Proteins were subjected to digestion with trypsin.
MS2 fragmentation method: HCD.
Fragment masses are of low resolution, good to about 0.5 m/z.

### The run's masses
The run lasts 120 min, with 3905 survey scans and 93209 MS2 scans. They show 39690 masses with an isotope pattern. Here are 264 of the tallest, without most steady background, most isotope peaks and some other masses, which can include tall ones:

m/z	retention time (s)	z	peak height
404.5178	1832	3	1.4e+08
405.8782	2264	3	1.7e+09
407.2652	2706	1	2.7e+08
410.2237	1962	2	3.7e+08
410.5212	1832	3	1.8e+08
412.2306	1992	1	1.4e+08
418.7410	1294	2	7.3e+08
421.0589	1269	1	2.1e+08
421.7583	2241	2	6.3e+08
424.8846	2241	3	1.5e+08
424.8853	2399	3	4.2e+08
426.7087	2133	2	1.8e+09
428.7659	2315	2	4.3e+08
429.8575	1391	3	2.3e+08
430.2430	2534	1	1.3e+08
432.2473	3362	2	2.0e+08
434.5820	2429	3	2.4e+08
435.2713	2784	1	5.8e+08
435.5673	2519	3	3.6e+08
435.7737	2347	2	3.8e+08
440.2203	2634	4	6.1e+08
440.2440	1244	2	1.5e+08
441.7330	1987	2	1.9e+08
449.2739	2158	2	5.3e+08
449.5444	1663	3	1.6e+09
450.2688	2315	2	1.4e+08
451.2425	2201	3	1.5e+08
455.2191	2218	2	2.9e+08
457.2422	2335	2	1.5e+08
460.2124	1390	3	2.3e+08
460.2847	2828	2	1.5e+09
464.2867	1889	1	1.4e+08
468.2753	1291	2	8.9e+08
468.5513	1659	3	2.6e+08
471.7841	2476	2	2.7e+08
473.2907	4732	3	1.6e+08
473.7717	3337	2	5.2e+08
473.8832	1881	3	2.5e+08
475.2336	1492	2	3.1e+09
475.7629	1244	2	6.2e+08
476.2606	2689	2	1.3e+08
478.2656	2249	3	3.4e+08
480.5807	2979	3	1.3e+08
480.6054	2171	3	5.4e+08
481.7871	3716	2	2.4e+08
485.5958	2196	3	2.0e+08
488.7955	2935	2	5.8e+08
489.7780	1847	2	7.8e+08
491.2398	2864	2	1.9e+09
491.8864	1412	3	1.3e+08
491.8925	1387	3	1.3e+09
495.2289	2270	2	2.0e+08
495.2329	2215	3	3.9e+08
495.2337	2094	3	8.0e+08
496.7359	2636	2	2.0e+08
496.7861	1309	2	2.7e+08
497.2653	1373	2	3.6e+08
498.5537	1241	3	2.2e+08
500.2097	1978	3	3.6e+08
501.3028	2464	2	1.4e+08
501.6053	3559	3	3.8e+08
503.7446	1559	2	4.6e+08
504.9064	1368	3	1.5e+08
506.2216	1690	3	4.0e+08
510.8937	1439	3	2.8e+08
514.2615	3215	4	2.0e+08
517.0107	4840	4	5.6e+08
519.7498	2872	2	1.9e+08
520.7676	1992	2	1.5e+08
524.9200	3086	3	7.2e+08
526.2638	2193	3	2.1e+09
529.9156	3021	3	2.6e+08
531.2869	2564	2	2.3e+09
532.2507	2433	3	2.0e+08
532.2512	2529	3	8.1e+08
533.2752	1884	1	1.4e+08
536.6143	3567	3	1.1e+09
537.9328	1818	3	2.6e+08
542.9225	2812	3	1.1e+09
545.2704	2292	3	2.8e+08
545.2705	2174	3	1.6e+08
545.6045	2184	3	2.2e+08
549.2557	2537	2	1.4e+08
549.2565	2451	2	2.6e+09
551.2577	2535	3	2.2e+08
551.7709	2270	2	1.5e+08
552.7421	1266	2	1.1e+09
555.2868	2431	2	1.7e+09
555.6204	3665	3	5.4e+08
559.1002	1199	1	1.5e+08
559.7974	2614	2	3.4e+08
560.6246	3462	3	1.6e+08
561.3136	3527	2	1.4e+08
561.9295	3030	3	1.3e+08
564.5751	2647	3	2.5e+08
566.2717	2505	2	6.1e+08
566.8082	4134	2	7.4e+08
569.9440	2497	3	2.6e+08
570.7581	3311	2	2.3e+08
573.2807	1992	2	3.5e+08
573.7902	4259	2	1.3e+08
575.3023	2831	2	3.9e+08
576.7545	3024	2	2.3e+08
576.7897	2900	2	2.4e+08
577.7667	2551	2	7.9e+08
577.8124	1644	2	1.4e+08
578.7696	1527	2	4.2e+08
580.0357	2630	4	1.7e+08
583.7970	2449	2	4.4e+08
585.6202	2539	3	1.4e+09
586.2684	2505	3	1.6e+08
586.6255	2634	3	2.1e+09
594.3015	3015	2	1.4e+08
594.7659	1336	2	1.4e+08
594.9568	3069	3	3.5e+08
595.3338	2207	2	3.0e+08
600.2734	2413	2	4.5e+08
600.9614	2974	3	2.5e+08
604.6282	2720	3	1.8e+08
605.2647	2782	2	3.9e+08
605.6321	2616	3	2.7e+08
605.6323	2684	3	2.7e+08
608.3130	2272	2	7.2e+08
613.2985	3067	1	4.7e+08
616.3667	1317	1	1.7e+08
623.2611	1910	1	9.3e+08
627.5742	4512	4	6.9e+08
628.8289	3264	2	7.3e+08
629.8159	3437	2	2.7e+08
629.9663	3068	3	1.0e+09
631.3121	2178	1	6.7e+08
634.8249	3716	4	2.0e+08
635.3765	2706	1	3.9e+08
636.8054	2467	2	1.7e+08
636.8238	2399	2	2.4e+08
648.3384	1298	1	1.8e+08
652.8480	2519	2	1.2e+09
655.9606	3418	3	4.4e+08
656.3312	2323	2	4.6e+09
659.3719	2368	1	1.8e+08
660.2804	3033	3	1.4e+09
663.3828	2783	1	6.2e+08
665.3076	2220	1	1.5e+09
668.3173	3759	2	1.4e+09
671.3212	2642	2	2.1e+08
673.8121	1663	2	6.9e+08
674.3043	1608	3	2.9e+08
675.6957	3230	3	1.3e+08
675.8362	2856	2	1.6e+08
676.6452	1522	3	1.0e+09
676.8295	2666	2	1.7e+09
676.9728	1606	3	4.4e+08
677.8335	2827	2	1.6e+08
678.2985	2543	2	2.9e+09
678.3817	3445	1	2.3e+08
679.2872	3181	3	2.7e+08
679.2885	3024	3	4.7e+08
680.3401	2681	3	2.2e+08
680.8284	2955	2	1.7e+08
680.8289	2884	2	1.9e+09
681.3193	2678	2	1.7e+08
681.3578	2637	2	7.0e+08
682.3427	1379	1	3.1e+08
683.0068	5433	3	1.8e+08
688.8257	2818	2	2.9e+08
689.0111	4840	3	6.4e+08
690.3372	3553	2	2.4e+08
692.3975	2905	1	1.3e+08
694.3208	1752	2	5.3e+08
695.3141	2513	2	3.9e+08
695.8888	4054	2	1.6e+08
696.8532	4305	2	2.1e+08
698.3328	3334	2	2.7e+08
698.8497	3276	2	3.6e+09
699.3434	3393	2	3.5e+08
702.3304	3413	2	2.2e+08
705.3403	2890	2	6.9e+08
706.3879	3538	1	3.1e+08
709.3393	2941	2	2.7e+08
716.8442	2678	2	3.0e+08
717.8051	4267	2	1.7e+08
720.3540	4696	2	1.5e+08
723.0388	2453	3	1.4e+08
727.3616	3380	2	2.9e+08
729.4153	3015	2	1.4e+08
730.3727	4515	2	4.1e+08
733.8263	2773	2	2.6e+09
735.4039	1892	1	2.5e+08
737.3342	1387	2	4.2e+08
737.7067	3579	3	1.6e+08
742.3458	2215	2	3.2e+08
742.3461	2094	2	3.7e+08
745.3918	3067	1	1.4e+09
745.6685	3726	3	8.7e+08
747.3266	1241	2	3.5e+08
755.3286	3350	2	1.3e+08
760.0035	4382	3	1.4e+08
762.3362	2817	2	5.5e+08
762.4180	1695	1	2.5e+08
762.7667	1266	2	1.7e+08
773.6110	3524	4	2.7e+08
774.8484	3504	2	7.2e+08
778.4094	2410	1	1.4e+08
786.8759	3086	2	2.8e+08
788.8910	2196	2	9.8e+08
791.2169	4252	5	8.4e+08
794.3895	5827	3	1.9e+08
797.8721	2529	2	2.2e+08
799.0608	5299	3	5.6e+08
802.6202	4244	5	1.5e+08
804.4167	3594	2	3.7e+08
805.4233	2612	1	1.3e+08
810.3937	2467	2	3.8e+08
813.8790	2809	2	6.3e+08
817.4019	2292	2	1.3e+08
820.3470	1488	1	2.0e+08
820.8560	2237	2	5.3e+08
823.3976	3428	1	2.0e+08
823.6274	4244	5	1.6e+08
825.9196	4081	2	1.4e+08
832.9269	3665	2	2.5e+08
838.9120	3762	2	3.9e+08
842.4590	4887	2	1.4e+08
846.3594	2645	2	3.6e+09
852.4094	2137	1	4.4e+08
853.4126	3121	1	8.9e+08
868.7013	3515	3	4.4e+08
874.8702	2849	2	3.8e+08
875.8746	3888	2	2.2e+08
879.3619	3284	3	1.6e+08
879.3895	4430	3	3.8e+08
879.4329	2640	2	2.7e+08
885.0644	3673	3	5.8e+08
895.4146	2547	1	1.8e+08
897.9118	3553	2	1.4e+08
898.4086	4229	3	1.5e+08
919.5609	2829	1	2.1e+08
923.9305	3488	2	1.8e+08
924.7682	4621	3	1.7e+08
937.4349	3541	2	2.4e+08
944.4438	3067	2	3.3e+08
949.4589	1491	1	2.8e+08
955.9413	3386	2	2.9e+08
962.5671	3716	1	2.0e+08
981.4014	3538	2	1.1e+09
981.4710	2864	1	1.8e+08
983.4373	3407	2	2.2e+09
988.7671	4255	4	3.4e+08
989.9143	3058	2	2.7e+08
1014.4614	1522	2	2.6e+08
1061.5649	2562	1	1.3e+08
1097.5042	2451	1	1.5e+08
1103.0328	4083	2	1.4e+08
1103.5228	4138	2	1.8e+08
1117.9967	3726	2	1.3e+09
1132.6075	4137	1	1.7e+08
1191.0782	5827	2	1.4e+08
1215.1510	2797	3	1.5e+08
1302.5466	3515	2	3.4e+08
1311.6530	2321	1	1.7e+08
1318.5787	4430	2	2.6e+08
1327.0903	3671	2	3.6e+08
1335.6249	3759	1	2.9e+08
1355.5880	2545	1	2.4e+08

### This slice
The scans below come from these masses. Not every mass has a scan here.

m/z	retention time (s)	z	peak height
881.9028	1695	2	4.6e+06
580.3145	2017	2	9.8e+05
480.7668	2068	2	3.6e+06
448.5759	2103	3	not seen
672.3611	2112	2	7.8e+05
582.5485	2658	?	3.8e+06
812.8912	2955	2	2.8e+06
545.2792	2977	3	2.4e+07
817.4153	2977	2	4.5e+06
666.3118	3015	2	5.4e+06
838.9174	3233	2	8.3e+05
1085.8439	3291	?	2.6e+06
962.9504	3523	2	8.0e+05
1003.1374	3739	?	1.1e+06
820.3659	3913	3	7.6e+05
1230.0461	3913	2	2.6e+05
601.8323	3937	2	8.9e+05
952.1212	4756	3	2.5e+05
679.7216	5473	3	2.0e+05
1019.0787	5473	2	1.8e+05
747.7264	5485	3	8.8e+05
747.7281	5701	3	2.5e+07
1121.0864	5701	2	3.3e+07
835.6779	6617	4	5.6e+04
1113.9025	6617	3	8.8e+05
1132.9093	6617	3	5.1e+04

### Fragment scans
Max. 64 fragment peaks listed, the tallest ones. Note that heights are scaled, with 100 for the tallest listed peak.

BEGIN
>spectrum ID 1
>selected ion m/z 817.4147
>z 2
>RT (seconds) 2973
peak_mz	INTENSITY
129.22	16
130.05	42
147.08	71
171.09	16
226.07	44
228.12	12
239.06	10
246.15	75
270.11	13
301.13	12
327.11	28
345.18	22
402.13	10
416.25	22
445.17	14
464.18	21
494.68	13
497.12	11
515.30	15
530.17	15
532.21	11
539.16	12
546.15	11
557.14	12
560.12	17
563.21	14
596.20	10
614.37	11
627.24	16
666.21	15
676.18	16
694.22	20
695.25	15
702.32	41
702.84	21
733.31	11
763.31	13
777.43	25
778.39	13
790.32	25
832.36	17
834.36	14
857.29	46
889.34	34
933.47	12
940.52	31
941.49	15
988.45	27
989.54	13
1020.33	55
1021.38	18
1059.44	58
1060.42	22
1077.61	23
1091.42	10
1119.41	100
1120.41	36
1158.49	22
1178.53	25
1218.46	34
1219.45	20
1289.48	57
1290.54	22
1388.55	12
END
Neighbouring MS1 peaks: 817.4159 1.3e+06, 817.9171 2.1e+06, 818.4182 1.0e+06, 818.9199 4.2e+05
Likeliest peptide: DDPQTHYYVVAVVK
Estimated confidence: almost certain
Assignments:
ion	m/z
y1	147.08
y2	246.15
y3	345.18
y4	416.25
y5	515.30
y6	614.37
y7	777.43
y8	940.52
y9	1077.61
y10	1178.53
y12^2	702.32
b5	557.14
b6	694.22
b7	857.29
b8	1020.33
b9	1119.41
b10	1218.46
b11	1289.48
b12	1388.55
y1-17	130.05
y2-18	228.12
y3-18	327.11
b5-18	539.16
b6-18	676.18
a6	666.21
a9	1091.42
y7+i	778.39
y8+i	941.49
b8+i	1021.38
b9+i	1120.41
b10+i	1219.45
b11+i	1290.54

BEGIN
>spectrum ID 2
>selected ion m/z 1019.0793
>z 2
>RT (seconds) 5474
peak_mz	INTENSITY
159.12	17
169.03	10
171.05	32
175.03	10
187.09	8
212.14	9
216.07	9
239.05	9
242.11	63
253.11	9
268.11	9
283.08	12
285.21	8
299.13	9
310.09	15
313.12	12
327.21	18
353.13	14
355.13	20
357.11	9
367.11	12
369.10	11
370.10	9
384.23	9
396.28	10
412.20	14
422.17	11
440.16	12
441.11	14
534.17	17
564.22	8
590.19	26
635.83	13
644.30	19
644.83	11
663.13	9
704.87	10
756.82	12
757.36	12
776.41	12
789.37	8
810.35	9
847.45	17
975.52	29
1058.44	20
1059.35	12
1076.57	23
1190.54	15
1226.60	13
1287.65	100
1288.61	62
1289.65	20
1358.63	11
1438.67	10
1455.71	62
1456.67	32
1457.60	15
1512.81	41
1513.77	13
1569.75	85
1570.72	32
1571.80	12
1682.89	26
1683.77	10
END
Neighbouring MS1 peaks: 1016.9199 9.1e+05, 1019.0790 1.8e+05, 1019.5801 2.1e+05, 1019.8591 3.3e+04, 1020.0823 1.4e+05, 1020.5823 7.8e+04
Likeliest peptide: GLALLGGPAPNTGAALEFVLR
Estimated confidence: almost certain
Assignments:
ion	m/z
y1	175.03
y4	534.17
y6	776.41
y9	975.52
y10	1076.57
y12	1287.65
y12^2	644.30
y13	1358.63
y14	1455.71
y15	1512.81
y15^2	757.36
y16	1569.75
y17	1682.89
b2	171.05
b3	242.11
b4	355.13
y14-17	1438.67
b7-18	564.22
a4	327.21
y7 or b10	847.45
y11 or b14	1190.54
y12+i	1288.61
y14+i	1456.67
y15+i	1513.77
y16+i	1570.72
y17+i	1683.77

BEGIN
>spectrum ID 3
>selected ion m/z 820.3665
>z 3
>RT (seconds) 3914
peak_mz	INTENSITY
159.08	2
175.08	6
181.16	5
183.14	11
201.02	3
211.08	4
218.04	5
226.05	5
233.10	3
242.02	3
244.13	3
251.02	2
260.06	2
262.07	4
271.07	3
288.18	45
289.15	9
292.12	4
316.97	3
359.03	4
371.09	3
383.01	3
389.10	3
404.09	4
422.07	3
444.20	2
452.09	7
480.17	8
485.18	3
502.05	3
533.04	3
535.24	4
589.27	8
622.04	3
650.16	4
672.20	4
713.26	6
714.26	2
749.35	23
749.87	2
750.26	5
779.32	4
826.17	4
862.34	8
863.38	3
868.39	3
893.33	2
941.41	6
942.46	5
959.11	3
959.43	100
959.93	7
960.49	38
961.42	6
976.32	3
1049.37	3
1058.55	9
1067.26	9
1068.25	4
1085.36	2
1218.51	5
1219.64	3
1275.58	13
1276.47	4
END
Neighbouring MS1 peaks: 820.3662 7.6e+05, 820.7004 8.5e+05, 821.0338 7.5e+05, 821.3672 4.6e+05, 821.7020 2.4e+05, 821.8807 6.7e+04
Likeliest peptide: YQC[Carbamidomethyl]TC[Carbamidomethyl]LDGSVGC[Carbamidomethyl]VPLC[Carbamidomethyl]SVDIR
Estimated confidence: almost certain
Assignments:
ion	m/z
y1	175.08
y2	288.18
y5	589.27
y6	749.35
y7	862.34
y8	959.43
y9	1058.55
y10	1218.51
y11	1275.58
b2	292.12
b3	452.09
b5	713.26
b9	1085.36
b4-18	535.24
b9-18	1067.26
b5+i	714.26
y7+i	863.38
b9-18+i	1068.25
y10+i	1219.64
y11+i	1276.47

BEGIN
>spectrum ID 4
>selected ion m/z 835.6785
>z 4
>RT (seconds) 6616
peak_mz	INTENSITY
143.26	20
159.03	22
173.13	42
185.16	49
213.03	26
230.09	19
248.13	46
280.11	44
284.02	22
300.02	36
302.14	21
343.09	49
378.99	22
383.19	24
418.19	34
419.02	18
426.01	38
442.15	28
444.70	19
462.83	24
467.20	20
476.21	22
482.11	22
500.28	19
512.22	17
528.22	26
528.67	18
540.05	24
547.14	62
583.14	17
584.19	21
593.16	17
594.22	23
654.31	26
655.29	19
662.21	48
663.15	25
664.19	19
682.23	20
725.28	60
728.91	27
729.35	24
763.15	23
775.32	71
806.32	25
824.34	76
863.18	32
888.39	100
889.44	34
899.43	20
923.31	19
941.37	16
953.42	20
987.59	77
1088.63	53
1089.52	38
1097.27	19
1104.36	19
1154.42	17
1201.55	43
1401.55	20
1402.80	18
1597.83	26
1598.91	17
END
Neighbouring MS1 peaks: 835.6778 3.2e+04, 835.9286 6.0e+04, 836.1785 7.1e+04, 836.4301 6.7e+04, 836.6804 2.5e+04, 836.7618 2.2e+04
Likeliest peptide: AASPDPGEVVSSVC[Carbamidomethyl]AADEPVTVLTVILDADLTK
Estimated confidence: almost certain
Assignments:
ion	m/z
y2	248.13
y4	476.21
y5	547.14
y6	662.21
y7	775.32
y8	888.39
y8^2	444.70
y9	987.59
y10	1088.63
y11	1201.55
y15	1597.83
b2	143.26
b3	230.09
b5	442.15
b8	725.28
b9	824.34
b10	923.31
b12	1097.27
b9-18	806.32
y27^2 or y13	1401.55
y6+i	663.15
y8+i	889.44
y10+i	1089.52
y15+i	1598.91

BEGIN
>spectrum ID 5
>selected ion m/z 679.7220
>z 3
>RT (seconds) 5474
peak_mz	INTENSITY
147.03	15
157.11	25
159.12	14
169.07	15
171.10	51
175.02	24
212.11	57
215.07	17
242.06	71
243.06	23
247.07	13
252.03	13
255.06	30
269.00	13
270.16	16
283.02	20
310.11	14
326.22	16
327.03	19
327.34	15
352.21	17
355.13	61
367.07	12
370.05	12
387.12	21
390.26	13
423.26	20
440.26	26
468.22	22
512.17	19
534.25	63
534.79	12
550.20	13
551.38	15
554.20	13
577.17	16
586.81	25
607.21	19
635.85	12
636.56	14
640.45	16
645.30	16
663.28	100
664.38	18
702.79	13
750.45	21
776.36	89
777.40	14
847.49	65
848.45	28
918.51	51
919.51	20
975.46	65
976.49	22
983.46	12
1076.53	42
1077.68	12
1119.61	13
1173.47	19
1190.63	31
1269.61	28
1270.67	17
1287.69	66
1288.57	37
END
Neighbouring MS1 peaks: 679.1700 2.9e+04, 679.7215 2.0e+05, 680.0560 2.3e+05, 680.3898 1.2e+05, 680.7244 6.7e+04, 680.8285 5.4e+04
The same neutral mass as scan 2, in a different charge state and at about the same time. Shared peaks include scan 2's b3, b4, y1, y4, y6, y9, y10 and y12.
Likeliest peptide: GLALLGGPAPNTGAALEFVLR
Estimated confidence: almost certain
Assignments:
ion	m/z
y1	175.02
y3	387.12
y4	534.25
y5	663.28
y6	776.36
y8	918.51
y9	975.46
y10	1076.53
y12	1287.69
b2	171.10
b3	242.06
b4	355.13
b5	468.22
b9	750.45
b13	1119.61
y2-18	270.16
y5-18	645.30
y12-18	1269.61
b13-18^2	551.38
a5	440.26
b14-18^2 or y11-18^2	586.81
y7 or b10	847.49
y11 or b14	1190.63
y5+i	664.38
y6+i	777.40
y8+i	919.51
y9+i	976.49
y10+i	1077.68
y12-18+i	1270.67
y12+i	1288.57

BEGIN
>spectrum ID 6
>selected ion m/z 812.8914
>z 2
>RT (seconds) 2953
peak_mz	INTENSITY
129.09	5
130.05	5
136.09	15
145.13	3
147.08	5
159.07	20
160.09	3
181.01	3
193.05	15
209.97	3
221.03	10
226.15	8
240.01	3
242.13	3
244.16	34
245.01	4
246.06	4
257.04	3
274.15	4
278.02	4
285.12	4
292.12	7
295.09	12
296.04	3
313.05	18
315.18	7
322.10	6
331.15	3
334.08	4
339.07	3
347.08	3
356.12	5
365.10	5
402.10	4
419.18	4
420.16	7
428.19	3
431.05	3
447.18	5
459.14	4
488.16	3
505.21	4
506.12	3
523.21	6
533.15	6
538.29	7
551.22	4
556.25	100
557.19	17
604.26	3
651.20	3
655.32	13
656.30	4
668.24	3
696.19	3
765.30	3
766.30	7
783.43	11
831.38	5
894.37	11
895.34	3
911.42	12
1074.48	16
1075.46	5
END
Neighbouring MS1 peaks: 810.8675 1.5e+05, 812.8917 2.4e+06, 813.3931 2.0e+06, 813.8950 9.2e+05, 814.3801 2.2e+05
Likeliest peptide: GYGSWYQQVPGSAPK
Estimated confidence: almost certain
Assignments:
ion	m/z
y1	147.08
y2	244.16
y3	315.18
y4	402.10
y5	459.14
y6	556.25
y7	655.32
y8	783.43
y9	911.42
y10	1074.48
b2	221.03
b3	278.02
b4	365.10
b5	551.22
y1-18	129.09
y2-18	226.15
y6-18	538.29
y8-18	765.30
y8-17	766.30
y9-17	894.37
b4-18	347.08
b5-18	533.15
b6-18	696.19
a2	193.05
a5	523.21
Y immonium	136.09
W immonium	159.07
y6+i	557.19
y7+i	656.30
y9-17+i	895.34
y10+i	1075.46

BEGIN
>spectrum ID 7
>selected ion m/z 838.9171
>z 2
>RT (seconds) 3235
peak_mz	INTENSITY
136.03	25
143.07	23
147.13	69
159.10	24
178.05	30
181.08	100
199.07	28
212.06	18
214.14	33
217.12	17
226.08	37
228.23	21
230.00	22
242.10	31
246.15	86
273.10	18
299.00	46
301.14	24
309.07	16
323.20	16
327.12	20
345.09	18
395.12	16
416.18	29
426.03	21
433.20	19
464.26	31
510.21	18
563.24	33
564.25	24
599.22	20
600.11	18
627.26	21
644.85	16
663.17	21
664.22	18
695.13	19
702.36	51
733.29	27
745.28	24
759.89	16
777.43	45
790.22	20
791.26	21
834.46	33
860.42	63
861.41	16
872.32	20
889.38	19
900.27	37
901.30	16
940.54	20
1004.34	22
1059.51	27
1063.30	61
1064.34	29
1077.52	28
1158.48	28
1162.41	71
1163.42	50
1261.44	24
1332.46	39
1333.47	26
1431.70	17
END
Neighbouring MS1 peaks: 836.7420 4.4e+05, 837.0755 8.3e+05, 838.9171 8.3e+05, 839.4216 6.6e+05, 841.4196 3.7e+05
Compared with scan 1, this peptide measures about 43.00 Da heavier. Shared peaks include scan 1's y1, y2, y3, y4, y7, y8, y9 and y12^2. Moved by the same mass: scan 1's b5 to 600.11, b7 to 900.27, b8 to 1063.30, b9 to 1162.41, b10 to 1261.44.
Likeliest peptide: [Carbamyl]-DDPQTHYYVVAVVK
Estimated confidence: highly likely
Assignments:
ion	m/z
y1	147.13
y2	246.15
y3	345.09
y4	416.18
y7	777.43
y8	940.54
y9	1077.52
y12^2	702.36
y13^2	759.89
b1	159.10
b5	600.11
b7	900.27
b8	1063.30
b9	1162.41
b10	1261.44
b11	1332.46
b12	1431.70
y3-18	327.12
y9-18	1059.51
a7	872.32
Y immonium	136.03
b7+i	901.30
b8+i	1064.34
b9+i	1163.42
b11+i	1333.47

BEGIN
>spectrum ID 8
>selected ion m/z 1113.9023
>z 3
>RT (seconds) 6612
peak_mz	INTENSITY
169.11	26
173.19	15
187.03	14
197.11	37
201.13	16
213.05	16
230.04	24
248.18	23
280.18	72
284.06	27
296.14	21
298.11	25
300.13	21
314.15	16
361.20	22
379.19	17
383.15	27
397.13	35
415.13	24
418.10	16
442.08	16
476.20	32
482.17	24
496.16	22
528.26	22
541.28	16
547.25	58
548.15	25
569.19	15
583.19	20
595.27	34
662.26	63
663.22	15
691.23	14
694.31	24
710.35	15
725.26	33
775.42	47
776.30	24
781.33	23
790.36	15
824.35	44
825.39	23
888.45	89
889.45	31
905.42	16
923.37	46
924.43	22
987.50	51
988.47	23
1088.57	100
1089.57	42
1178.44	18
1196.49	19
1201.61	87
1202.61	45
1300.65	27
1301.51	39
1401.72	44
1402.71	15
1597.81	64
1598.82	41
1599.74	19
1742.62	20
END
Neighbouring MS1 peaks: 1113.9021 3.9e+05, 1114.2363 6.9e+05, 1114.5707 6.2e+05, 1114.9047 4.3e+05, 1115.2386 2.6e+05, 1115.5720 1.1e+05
Same neutral mass as scan 4, in a different charge state and at about the same time. Recurring here: that scan's y5, y6, y7, y8, y9, y10, y11 and y15.
Likeliest peptide: AASPDPGEVVSSVC[Carbamidomethyl]AADEPVTVLTVILDADLTK
Estimated confidence: almost certain
Assignments:
ion	m/z
y2	248.18
y3	361.20
y4	476.20
y5	547.25
y6	662.26
y7	775.42
y8	888.45
y9	987.50
y10	1088.57
y11	1201.61
y12	1300.65
y13	1401.72
y15	1597.81
b3	230.04
b5	442.08
b8	725.26
b9	824.35
b10	923.37
b13	1196.49
b18	1742.62
b10-18	905.42
b13-18	1178.44
y5+i	548.15
y6+i	663.22
y7+i	776.30
b9+i	825.39
y8+i	889.45
b10+i	924.43
y9+i	988.47
y10+i	1089.57
y11+i	1202.61
y13+i	1402.71
y15+i	1598.82

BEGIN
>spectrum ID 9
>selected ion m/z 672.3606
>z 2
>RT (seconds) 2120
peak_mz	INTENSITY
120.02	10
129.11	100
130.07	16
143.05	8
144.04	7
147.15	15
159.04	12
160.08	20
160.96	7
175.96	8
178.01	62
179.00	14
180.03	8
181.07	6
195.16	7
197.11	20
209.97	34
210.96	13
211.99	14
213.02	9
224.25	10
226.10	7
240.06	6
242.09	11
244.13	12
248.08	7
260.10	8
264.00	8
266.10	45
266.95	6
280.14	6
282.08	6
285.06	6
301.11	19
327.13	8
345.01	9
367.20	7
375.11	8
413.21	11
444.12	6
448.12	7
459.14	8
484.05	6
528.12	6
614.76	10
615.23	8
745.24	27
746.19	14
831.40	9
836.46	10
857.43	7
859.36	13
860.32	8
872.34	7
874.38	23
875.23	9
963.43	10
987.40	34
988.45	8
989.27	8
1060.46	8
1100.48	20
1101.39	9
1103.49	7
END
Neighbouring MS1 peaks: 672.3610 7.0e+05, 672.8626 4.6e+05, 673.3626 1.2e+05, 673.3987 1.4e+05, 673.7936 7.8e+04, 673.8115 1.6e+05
Likeliest peptide: KLLEAC[Carbamidomethyl]TFHKP
Estimated confidence: highly likely
Assignments:
ion	m/z
y2	244.13
y4	528.12
y8	989.27
b2	242.09
b8	963.43
b9	1100.48
b10^2	614.76
y2-18	226.10
b2-18	224.25
a3	327.13
F immonium	120.02
b9+i	1101.39

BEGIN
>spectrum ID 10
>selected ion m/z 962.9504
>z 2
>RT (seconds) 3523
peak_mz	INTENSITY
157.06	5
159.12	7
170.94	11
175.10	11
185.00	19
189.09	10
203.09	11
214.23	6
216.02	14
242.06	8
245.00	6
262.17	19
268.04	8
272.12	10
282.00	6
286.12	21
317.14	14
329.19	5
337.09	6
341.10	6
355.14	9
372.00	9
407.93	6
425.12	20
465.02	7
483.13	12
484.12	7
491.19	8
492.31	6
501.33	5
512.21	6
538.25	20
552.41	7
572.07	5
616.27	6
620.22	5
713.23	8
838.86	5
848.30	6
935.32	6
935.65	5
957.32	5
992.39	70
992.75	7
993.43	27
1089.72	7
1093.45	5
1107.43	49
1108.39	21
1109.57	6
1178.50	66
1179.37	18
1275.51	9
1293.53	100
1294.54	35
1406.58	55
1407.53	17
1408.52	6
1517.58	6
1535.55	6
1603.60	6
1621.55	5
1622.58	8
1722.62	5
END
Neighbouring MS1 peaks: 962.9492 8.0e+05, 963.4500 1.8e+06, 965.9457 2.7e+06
Likeliest peptide: TTTSQLDADGSYFLYSR
Estimated confidence: almost certain
Assignments:
ion	m/z
y2	262.17
y3	425.12
y4	538.25
y6	848.30
y7	935.32
y8	992.39
y9	1107.43
y10	1178.50
y11	1293.53
y12	1406.58
b2	203.09
y1-18	157.06
y2-17	245.00
y11-18	1275.51
y13-17	1517.58
y14-18	1603.60
b2-18	185.00
b3-18	286.12
b5-18	501.33
a5	491.19
y1 or a2	175.10
y9+i	1108.39
y10+i	1179.37
y11+i	1294.54
y12+i	1407.53

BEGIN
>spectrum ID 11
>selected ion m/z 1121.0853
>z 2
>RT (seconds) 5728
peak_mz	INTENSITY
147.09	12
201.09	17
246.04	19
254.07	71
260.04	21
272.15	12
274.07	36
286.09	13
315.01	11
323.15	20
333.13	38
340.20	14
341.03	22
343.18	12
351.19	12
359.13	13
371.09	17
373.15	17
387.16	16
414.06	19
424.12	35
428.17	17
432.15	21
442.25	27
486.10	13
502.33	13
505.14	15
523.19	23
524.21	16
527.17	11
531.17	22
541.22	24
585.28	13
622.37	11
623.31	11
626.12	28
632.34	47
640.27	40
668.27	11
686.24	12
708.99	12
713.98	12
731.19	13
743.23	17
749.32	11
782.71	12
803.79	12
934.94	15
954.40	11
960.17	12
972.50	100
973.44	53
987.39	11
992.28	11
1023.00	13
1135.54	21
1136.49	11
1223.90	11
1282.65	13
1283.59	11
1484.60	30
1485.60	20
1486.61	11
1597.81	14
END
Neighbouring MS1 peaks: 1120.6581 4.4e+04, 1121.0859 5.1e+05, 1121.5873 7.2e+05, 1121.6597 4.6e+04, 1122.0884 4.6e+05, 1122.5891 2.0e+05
Likeliest peptide: ATVVC[Carbamidomethyl]LISDFYPGSVTVVWK
Estimated confidence: almost certain
Assignments:
ion	m/z
y1	147.09
y2	333.13
y3	432.15
y5	632.34
y9	972.50
y10	1135.54
y11	1282.65
y13	1484.60
y14	1597.81
b3	272.15
b4	371.09
y9-18	954.40
b3-18	254.07
a4	343.18
b5 or y4	531.17
y9+i	973.44
y10+i	1136.49
y11+i	1283.59
y13+i	1485.60

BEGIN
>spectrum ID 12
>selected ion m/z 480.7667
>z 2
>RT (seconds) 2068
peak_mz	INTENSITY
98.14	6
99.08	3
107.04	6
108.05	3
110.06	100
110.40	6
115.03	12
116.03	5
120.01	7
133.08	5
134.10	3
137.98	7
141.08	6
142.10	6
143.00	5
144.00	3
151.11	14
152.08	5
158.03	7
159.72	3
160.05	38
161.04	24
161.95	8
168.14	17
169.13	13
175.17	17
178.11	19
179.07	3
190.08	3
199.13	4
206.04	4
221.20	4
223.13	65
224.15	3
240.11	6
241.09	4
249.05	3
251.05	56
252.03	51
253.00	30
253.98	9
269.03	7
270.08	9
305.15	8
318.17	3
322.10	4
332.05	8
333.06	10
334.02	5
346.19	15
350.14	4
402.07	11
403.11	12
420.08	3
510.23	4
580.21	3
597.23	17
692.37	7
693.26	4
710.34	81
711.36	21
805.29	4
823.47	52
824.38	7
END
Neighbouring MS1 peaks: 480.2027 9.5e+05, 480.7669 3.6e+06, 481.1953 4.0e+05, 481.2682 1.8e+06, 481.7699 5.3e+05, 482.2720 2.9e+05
Likeliest peptide: HLLSSTFR
Estimated confidence: almost certain
Assignments:
ion	m/z
y1	175.17
y2	322.10
y5	597.23
y6	710.34
y7	823.47
b2	251.05
y1-17	158.03
y2-17	305.15
y5-17	580.21
y6-18	692.37
b3-18	346.19
a2	223.13
F immonium	120.01
y6+i	711.36
y7+i	824.38

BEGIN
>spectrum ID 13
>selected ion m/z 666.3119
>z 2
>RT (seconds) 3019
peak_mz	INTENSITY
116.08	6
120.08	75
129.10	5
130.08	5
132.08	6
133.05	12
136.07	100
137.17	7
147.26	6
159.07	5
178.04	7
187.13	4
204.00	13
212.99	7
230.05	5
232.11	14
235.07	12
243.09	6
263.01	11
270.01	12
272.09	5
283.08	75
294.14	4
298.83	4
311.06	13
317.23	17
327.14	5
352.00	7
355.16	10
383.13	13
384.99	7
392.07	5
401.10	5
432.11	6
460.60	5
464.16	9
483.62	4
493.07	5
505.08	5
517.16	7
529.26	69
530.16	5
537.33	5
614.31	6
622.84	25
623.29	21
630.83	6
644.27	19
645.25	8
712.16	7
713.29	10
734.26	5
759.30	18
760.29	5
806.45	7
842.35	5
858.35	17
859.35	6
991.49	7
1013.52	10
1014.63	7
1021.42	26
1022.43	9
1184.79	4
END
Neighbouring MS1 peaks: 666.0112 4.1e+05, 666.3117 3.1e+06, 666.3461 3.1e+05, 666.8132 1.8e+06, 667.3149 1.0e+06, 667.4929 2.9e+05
Likeliest peptide: FYYVDDPDGLK
Estimated confidence: almost certain
Assignments:
ion	m/z
y3	317.23
y4	432.11
y5	529.26
y6	644.27
y7	759.30
y8	858.35
y9	1021.42
b2	311.06
y1-18	129.10
y2-17	243.09
a2	283.08
Y immonium	136.07
y5+i	530.16
y6+i	645.25
y7+i	760.29
y8+i	859.35
y9+i	1022.43

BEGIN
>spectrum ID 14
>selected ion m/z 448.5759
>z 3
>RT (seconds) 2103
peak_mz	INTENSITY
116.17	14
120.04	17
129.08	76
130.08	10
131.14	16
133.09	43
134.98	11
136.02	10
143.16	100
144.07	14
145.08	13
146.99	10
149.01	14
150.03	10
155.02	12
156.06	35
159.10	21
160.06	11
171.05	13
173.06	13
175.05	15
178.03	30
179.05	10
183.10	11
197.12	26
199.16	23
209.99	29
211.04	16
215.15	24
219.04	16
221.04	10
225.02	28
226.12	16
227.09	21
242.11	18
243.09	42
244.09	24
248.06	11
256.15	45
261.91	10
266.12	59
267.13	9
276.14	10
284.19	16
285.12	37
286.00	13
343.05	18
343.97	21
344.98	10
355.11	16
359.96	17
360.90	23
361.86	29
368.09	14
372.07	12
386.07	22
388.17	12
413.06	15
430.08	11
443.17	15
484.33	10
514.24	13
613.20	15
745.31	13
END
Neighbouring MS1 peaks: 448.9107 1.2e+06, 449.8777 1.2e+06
Likeliest peptide: KLLEAC[Carbamidomethyl]TFHKP
Estimated confidence: highly likely
Assignments:
ion	m/z
y1	116.17
b2	242.11
b3^2	178.03
b4	484.33
b4^2	243.09
F immonium	120.04

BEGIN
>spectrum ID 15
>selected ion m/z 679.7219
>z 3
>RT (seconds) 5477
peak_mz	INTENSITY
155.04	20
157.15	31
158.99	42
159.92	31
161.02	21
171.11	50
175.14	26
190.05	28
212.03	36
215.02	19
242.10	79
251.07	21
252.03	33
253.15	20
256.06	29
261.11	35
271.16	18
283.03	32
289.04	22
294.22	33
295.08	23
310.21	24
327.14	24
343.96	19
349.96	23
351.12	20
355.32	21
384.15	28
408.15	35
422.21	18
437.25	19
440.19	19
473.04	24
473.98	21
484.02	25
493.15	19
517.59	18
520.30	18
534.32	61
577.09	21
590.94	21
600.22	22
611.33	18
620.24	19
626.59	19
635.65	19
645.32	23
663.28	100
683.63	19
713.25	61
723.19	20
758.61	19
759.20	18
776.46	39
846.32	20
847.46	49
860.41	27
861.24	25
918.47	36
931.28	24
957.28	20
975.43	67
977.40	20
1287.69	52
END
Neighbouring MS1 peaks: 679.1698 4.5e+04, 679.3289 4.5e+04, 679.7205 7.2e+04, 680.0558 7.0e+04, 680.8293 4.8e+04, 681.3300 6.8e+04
The same neutral mass as scan 2, in a different charge state and at about the same time. Recurring here: scan 2's b2, b3, b4, y1, y4, y6, y9 and y12.
Likeliest peptide: GLALLGGPAPNTGAALEFVLR
Estimated confidence: almost certain
Assignments:
ion	m/z
y1	175.14
y4	534.32
y5	663.28
y6	776.46
y8	918.47
y9	975.43
y12	1287.69
b2	171.11
b3	242.10
b4	355.32
y1-18	157.15
y2-17	271.16
y5-18	645.32
y7 or b10	847.46

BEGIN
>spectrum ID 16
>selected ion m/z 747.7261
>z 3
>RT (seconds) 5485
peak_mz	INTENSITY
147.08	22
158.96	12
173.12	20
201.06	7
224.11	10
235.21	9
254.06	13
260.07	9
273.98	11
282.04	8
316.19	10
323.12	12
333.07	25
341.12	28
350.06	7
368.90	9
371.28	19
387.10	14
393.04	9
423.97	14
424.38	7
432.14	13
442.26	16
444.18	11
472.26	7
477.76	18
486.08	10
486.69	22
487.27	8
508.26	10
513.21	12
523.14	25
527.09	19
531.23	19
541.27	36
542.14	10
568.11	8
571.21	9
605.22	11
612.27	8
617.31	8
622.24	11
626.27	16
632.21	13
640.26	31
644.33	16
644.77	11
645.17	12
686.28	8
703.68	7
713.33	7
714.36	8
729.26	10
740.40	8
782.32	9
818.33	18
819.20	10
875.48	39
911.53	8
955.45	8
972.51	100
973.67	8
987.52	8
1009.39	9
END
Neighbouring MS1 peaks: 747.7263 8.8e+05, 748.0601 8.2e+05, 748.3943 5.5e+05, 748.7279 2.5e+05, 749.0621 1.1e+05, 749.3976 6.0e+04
The same neutral mass as scan 11, at another charge, but 4 min earlier. Shared peaks include scan 11's b4, y1, y2, y3, y5 and y9.
Likeliest peptide: ATVVC[Carbamidomethyl]LISDFYPGSVTVVWK
Estimated confidence: almost certain
Assignments:
ion	m/z
y1	147.08
y2	333.07
y3	432.14
y5	632.21
y7	818.33
y8	875.48
y9	972.51
y10^2	568.11
b2	173.12
b4	371.28
b6	644.33
y6-18	713.33
y6-17	714.36
b3-18	254.06
b7-17	740.40
b5-18 or y4-18	513.21
y4 or b5	531.23
b6-18 or b11-18^2	626.27
y9-17 or b18^2	955.45
W immonium	158.96
y7+i	819.20
y9+i	973.67

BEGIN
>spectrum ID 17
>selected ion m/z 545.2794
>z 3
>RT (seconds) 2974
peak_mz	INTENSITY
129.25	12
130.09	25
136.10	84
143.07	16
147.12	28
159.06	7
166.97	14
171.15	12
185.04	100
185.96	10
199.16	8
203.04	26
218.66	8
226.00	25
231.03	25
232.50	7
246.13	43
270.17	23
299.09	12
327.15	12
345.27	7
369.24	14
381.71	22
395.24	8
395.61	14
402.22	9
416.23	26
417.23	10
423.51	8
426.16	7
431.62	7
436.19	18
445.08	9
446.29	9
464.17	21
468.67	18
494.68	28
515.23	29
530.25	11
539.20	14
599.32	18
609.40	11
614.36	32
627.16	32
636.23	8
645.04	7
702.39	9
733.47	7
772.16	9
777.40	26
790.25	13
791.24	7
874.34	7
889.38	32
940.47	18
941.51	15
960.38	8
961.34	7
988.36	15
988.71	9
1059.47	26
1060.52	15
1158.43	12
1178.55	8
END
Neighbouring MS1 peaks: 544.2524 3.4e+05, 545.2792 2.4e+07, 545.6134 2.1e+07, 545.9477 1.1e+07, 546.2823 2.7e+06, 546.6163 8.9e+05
Same neutral mass as scan 1, in a different charge state and at about the same time. Recurring here: that scan's y3, y4, y5, y6, y7, y8, y10 and y12^2.
Likeliest peptide: DDPQTHYYVVAVVK
Estimated confidence: almost certain
Assignments:
ion	m/z
y1	147.12
y2	246.13
y3	345.27
y4	416.23
y5	515.23
y6	614.36
y7	777.40
y8	940.47
y10	1178.55
y11^3	436.19
y12^2	702.39
y12^3	468.67
b2	231.03
y3-18	327.15
b11-18^2	636.23
a2	203.04
Y immonium	136.10
y4+i	417.23

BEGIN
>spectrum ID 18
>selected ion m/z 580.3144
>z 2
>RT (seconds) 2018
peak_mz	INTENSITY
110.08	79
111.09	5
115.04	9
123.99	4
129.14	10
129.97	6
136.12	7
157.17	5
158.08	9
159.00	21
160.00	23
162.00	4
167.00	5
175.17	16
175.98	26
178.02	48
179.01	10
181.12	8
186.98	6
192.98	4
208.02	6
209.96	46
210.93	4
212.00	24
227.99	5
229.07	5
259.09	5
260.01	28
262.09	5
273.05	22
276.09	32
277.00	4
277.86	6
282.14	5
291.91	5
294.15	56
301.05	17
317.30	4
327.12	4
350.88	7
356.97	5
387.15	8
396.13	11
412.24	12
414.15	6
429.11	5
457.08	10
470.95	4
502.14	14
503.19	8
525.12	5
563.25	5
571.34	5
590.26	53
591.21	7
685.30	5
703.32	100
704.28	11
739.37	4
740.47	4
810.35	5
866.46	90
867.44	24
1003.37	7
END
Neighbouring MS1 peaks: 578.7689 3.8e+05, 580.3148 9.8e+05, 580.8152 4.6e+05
Likeliest peptide: GVHYISVSAAR
Estimated confidence: almost certain
Assignments:
ion	m/z
y1	175.17
y3	317.30
y6	590.26
y7	703.32
y8	866.46
y9^2	502.14
b3	294.15
b4	457.08
y1-17	158.08
y2-17	229.07
y4-17	387.15
y7-18	685.30
b3-18	276.09
a2	129.14
a4	429.11
prec-18^2	571.34
H immonium	110.08
Y immonium	136.12
y6+i	591.21
y7+i	704.28
y8+i	867.44

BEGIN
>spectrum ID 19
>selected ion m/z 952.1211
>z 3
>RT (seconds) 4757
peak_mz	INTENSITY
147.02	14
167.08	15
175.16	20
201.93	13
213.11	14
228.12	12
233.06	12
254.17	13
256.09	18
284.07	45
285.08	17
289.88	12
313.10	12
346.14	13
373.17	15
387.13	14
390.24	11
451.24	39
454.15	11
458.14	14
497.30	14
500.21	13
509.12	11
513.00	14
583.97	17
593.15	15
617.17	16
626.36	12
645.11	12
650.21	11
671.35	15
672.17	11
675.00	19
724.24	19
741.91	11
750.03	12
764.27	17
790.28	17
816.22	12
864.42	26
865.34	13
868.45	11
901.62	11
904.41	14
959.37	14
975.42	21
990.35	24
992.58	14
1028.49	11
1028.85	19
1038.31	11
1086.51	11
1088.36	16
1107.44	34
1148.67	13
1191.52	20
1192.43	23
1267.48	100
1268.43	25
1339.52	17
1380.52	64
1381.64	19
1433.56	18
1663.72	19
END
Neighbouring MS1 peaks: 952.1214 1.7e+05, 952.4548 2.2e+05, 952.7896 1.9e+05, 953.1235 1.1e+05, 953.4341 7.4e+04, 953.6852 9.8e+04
Likeliest peptide: NLKDGFDISSNPWIC[Carbamidomethyl]DQNLADLYR
Estimated confidence: almost certain
Assignments:
ion	m/z
y1	175.16
y3	451.24
y4^2	284.07
y7	864.42
y9	1107.44
y10	1267.48
y11	1380.52
y13	1663.72
y20^2	1192.43
b2	228.12
b7	790.28
b9	990.35
b11	1191.52
b12^2	645.11
y8-17	975.42
b4-17	454.15
a5	500.21
y7+i	865.34
y10+i	1268.43
y11+i	1381.64

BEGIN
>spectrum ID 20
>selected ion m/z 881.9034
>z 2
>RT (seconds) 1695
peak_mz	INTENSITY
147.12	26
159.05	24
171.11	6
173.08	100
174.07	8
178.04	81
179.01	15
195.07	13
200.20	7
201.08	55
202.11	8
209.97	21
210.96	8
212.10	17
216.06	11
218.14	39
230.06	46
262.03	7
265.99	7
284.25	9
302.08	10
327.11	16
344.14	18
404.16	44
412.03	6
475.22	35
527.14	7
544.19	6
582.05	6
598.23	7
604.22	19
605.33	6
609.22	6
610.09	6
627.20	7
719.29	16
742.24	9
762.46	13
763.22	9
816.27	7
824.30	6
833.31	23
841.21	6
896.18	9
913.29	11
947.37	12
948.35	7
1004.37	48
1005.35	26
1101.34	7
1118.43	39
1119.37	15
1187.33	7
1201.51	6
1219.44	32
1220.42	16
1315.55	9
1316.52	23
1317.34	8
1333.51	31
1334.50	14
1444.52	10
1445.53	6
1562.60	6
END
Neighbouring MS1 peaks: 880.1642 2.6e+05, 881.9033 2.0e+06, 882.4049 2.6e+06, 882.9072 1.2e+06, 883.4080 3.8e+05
Likeliest peptide: TVTQNTNGNNDEAWAK
Estimated confidence: almost certain
Assignments:
ion	m/z
y1	147.12
y2	218.14
y3	404.16
y4	475.22
y5	604.22
y6	719.29
y7	833.31
y8	947.37
y9	1004.37
y10	1118.43
y11	1219.44
y11^2	610.09
y12	1333.51
y14	1562.60
b2	201.08
b3	302.08
b5	544.19
y2-18	200.20
y10-17	1101.34
y11-18	1201.51
y12-18	1315.55
y12-17	1316.52
y13-17	1444.52
b3-18	284.25
b4-18	412.03
b5-17	527.14
b6-18	627.20
b7-17	742.24
b9-17	913.29
a2	173.08
W immonium	159.05
y5+i	605.33
y8+i	948.35
y9+i	1005.35
y10+i	1119.37
y11+i	1220.42
y12-17+i	1317.34
y12+i	1334.50
y13-17+i	1445.53

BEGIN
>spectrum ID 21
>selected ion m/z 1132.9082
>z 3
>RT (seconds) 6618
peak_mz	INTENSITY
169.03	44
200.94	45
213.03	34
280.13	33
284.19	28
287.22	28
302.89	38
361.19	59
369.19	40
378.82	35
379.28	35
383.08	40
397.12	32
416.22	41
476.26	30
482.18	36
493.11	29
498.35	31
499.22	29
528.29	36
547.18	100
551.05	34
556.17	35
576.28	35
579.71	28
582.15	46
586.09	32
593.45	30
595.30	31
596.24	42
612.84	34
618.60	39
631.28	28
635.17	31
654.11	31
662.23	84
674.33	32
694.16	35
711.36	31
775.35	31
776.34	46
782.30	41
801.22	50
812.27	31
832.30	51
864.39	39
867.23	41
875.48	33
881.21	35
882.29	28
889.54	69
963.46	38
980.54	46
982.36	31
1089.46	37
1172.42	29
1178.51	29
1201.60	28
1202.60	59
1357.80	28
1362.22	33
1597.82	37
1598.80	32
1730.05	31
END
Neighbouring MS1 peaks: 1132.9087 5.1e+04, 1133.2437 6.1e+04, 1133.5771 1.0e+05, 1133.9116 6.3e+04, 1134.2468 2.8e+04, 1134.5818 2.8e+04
Likeliest peptide: [Carbamidomethyl]-AASPDPGEVVSSVC[Carbamidomethyl]AADEPVTVLTVILDADLTK
Estimated confidence: about even
Assignments:
ion	m/z
y3	361.19
y4	476.26
y5	547.18
y6	662.23
y7	775.35
y11	1201.60
y15	1597.82
y16^2	864.39
b3	287.22
b6	596.24
b8	782.30
b9	881.21
b10	980.54
b22-18^2	1089.46
y15+i	1598.80

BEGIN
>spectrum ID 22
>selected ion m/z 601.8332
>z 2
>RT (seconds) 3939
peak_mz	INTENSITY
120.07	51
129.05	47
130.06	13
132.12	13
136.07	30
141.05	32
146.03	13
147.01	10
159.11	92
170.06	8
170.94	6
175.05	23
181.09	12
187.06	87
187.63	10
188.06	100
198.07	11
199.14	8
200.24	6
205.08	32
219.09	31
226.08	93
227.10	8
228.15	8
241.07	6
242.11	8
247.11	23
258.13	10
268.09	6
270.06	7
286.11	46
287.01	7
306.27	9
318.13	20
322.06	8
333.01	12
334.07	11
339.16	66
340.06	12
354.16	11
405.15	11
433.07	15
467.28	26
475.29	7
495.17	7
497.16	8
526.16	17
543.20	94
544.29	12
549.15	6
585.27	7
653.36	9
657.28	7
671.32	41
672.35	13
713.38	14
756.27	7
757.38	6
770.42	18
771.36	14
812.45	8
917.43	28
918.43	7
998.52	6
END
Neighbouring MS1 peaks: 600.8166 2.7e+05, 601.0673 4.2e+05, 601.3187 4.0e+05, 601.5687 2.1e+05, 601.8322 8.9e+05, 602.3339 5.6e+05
Likeliest peptide: GEVFVKPQLW
Estimated confidence: almost certain
Assignments:
ion	m/z
y1	205.08
y2	318.13
y4	543.20
y5	671.32
y6	770.42
y7	917.43
b2	187.06
b3	286.11
b4	433.07
b7	757.38
b9	998.52
y4-17	526.16
y5-18	653.36
b3-18	268.09
a3	258.13
a4	405.15
F immonium	120.07
y4+i	544.29
y5+i	672.35
y7+i	918.43

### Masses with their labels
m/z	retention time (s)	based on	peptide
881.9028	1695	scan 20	TVTQNTNGNNDEAWAK
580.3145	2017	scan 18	GVHYISVSAAR
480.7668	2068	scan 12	HLLSSTFR
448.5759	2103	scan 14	KLLEAC[Carbamidomethyl]TFHKP
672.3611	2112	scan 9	KLLEAC[Carbamidomethyl]TFHKP
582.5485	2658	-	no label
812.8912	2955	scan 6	GYGSWYQQVPGSAPK
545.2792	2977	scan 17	DDPQTHYYVVAVVK
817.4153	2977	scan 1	DDPQTHYYVVAVVK
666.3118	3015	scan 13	FYYVDDPDGLK
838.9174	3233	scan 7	[Carbamyl]-DDPQTHYYVVAVVK
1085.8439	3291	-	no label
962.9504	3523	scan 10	TTTSQLDADGSYFLYSR
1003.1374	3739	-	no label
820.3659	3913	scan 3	YQC[Carbamidomethyl]TC[Carbamidomethyl]LDGSVGC[Carbamidomethyl]VPLC[Carbamidomethyl]SVDIR
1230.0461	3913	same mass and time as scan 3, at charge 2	YQC[Carbamidomethyl]TC[Carbamidomethyl]LDGSVGC[Carbamidomethyl]VPLC[Carbamidomethyl]SVDIR
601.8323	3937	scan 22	GEVFVKPQLW
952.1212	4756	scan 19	NLKDGFDISSNPWIC[Carbamidomethyl]DQNLADLYR
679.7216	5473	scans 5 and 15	GLALLGGPAPNTGAALEFVLR
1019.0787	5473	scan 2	GLALLGGPAPNTGAALEFVLR
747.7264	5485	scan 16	ATVVC[Carbamidomethyl]LISDFYPGSVTVVWK
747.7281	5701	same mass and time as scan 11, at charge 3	ATVVC[Carbamidomethyl]LISDFYPGSVTVVWK
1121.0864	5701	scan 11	ATVVC[Carbamidomethyl]LISDFYPGSVTVVWK
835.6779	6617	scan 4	AASPDPGEVVSSVC[Carbamidomethyl]AADEPVTVLTVILDADLTK
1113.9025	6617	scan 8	AASPDPGEVVSSVC[Carbamidomethyl]AADEPVTVLTVILDADLTK
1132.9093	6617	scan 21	[Carbamidomethyl]-AASPDPGEVVSSVC[Carbamidomethyl]AADEPVTVLTVILDADLTK (only a guess)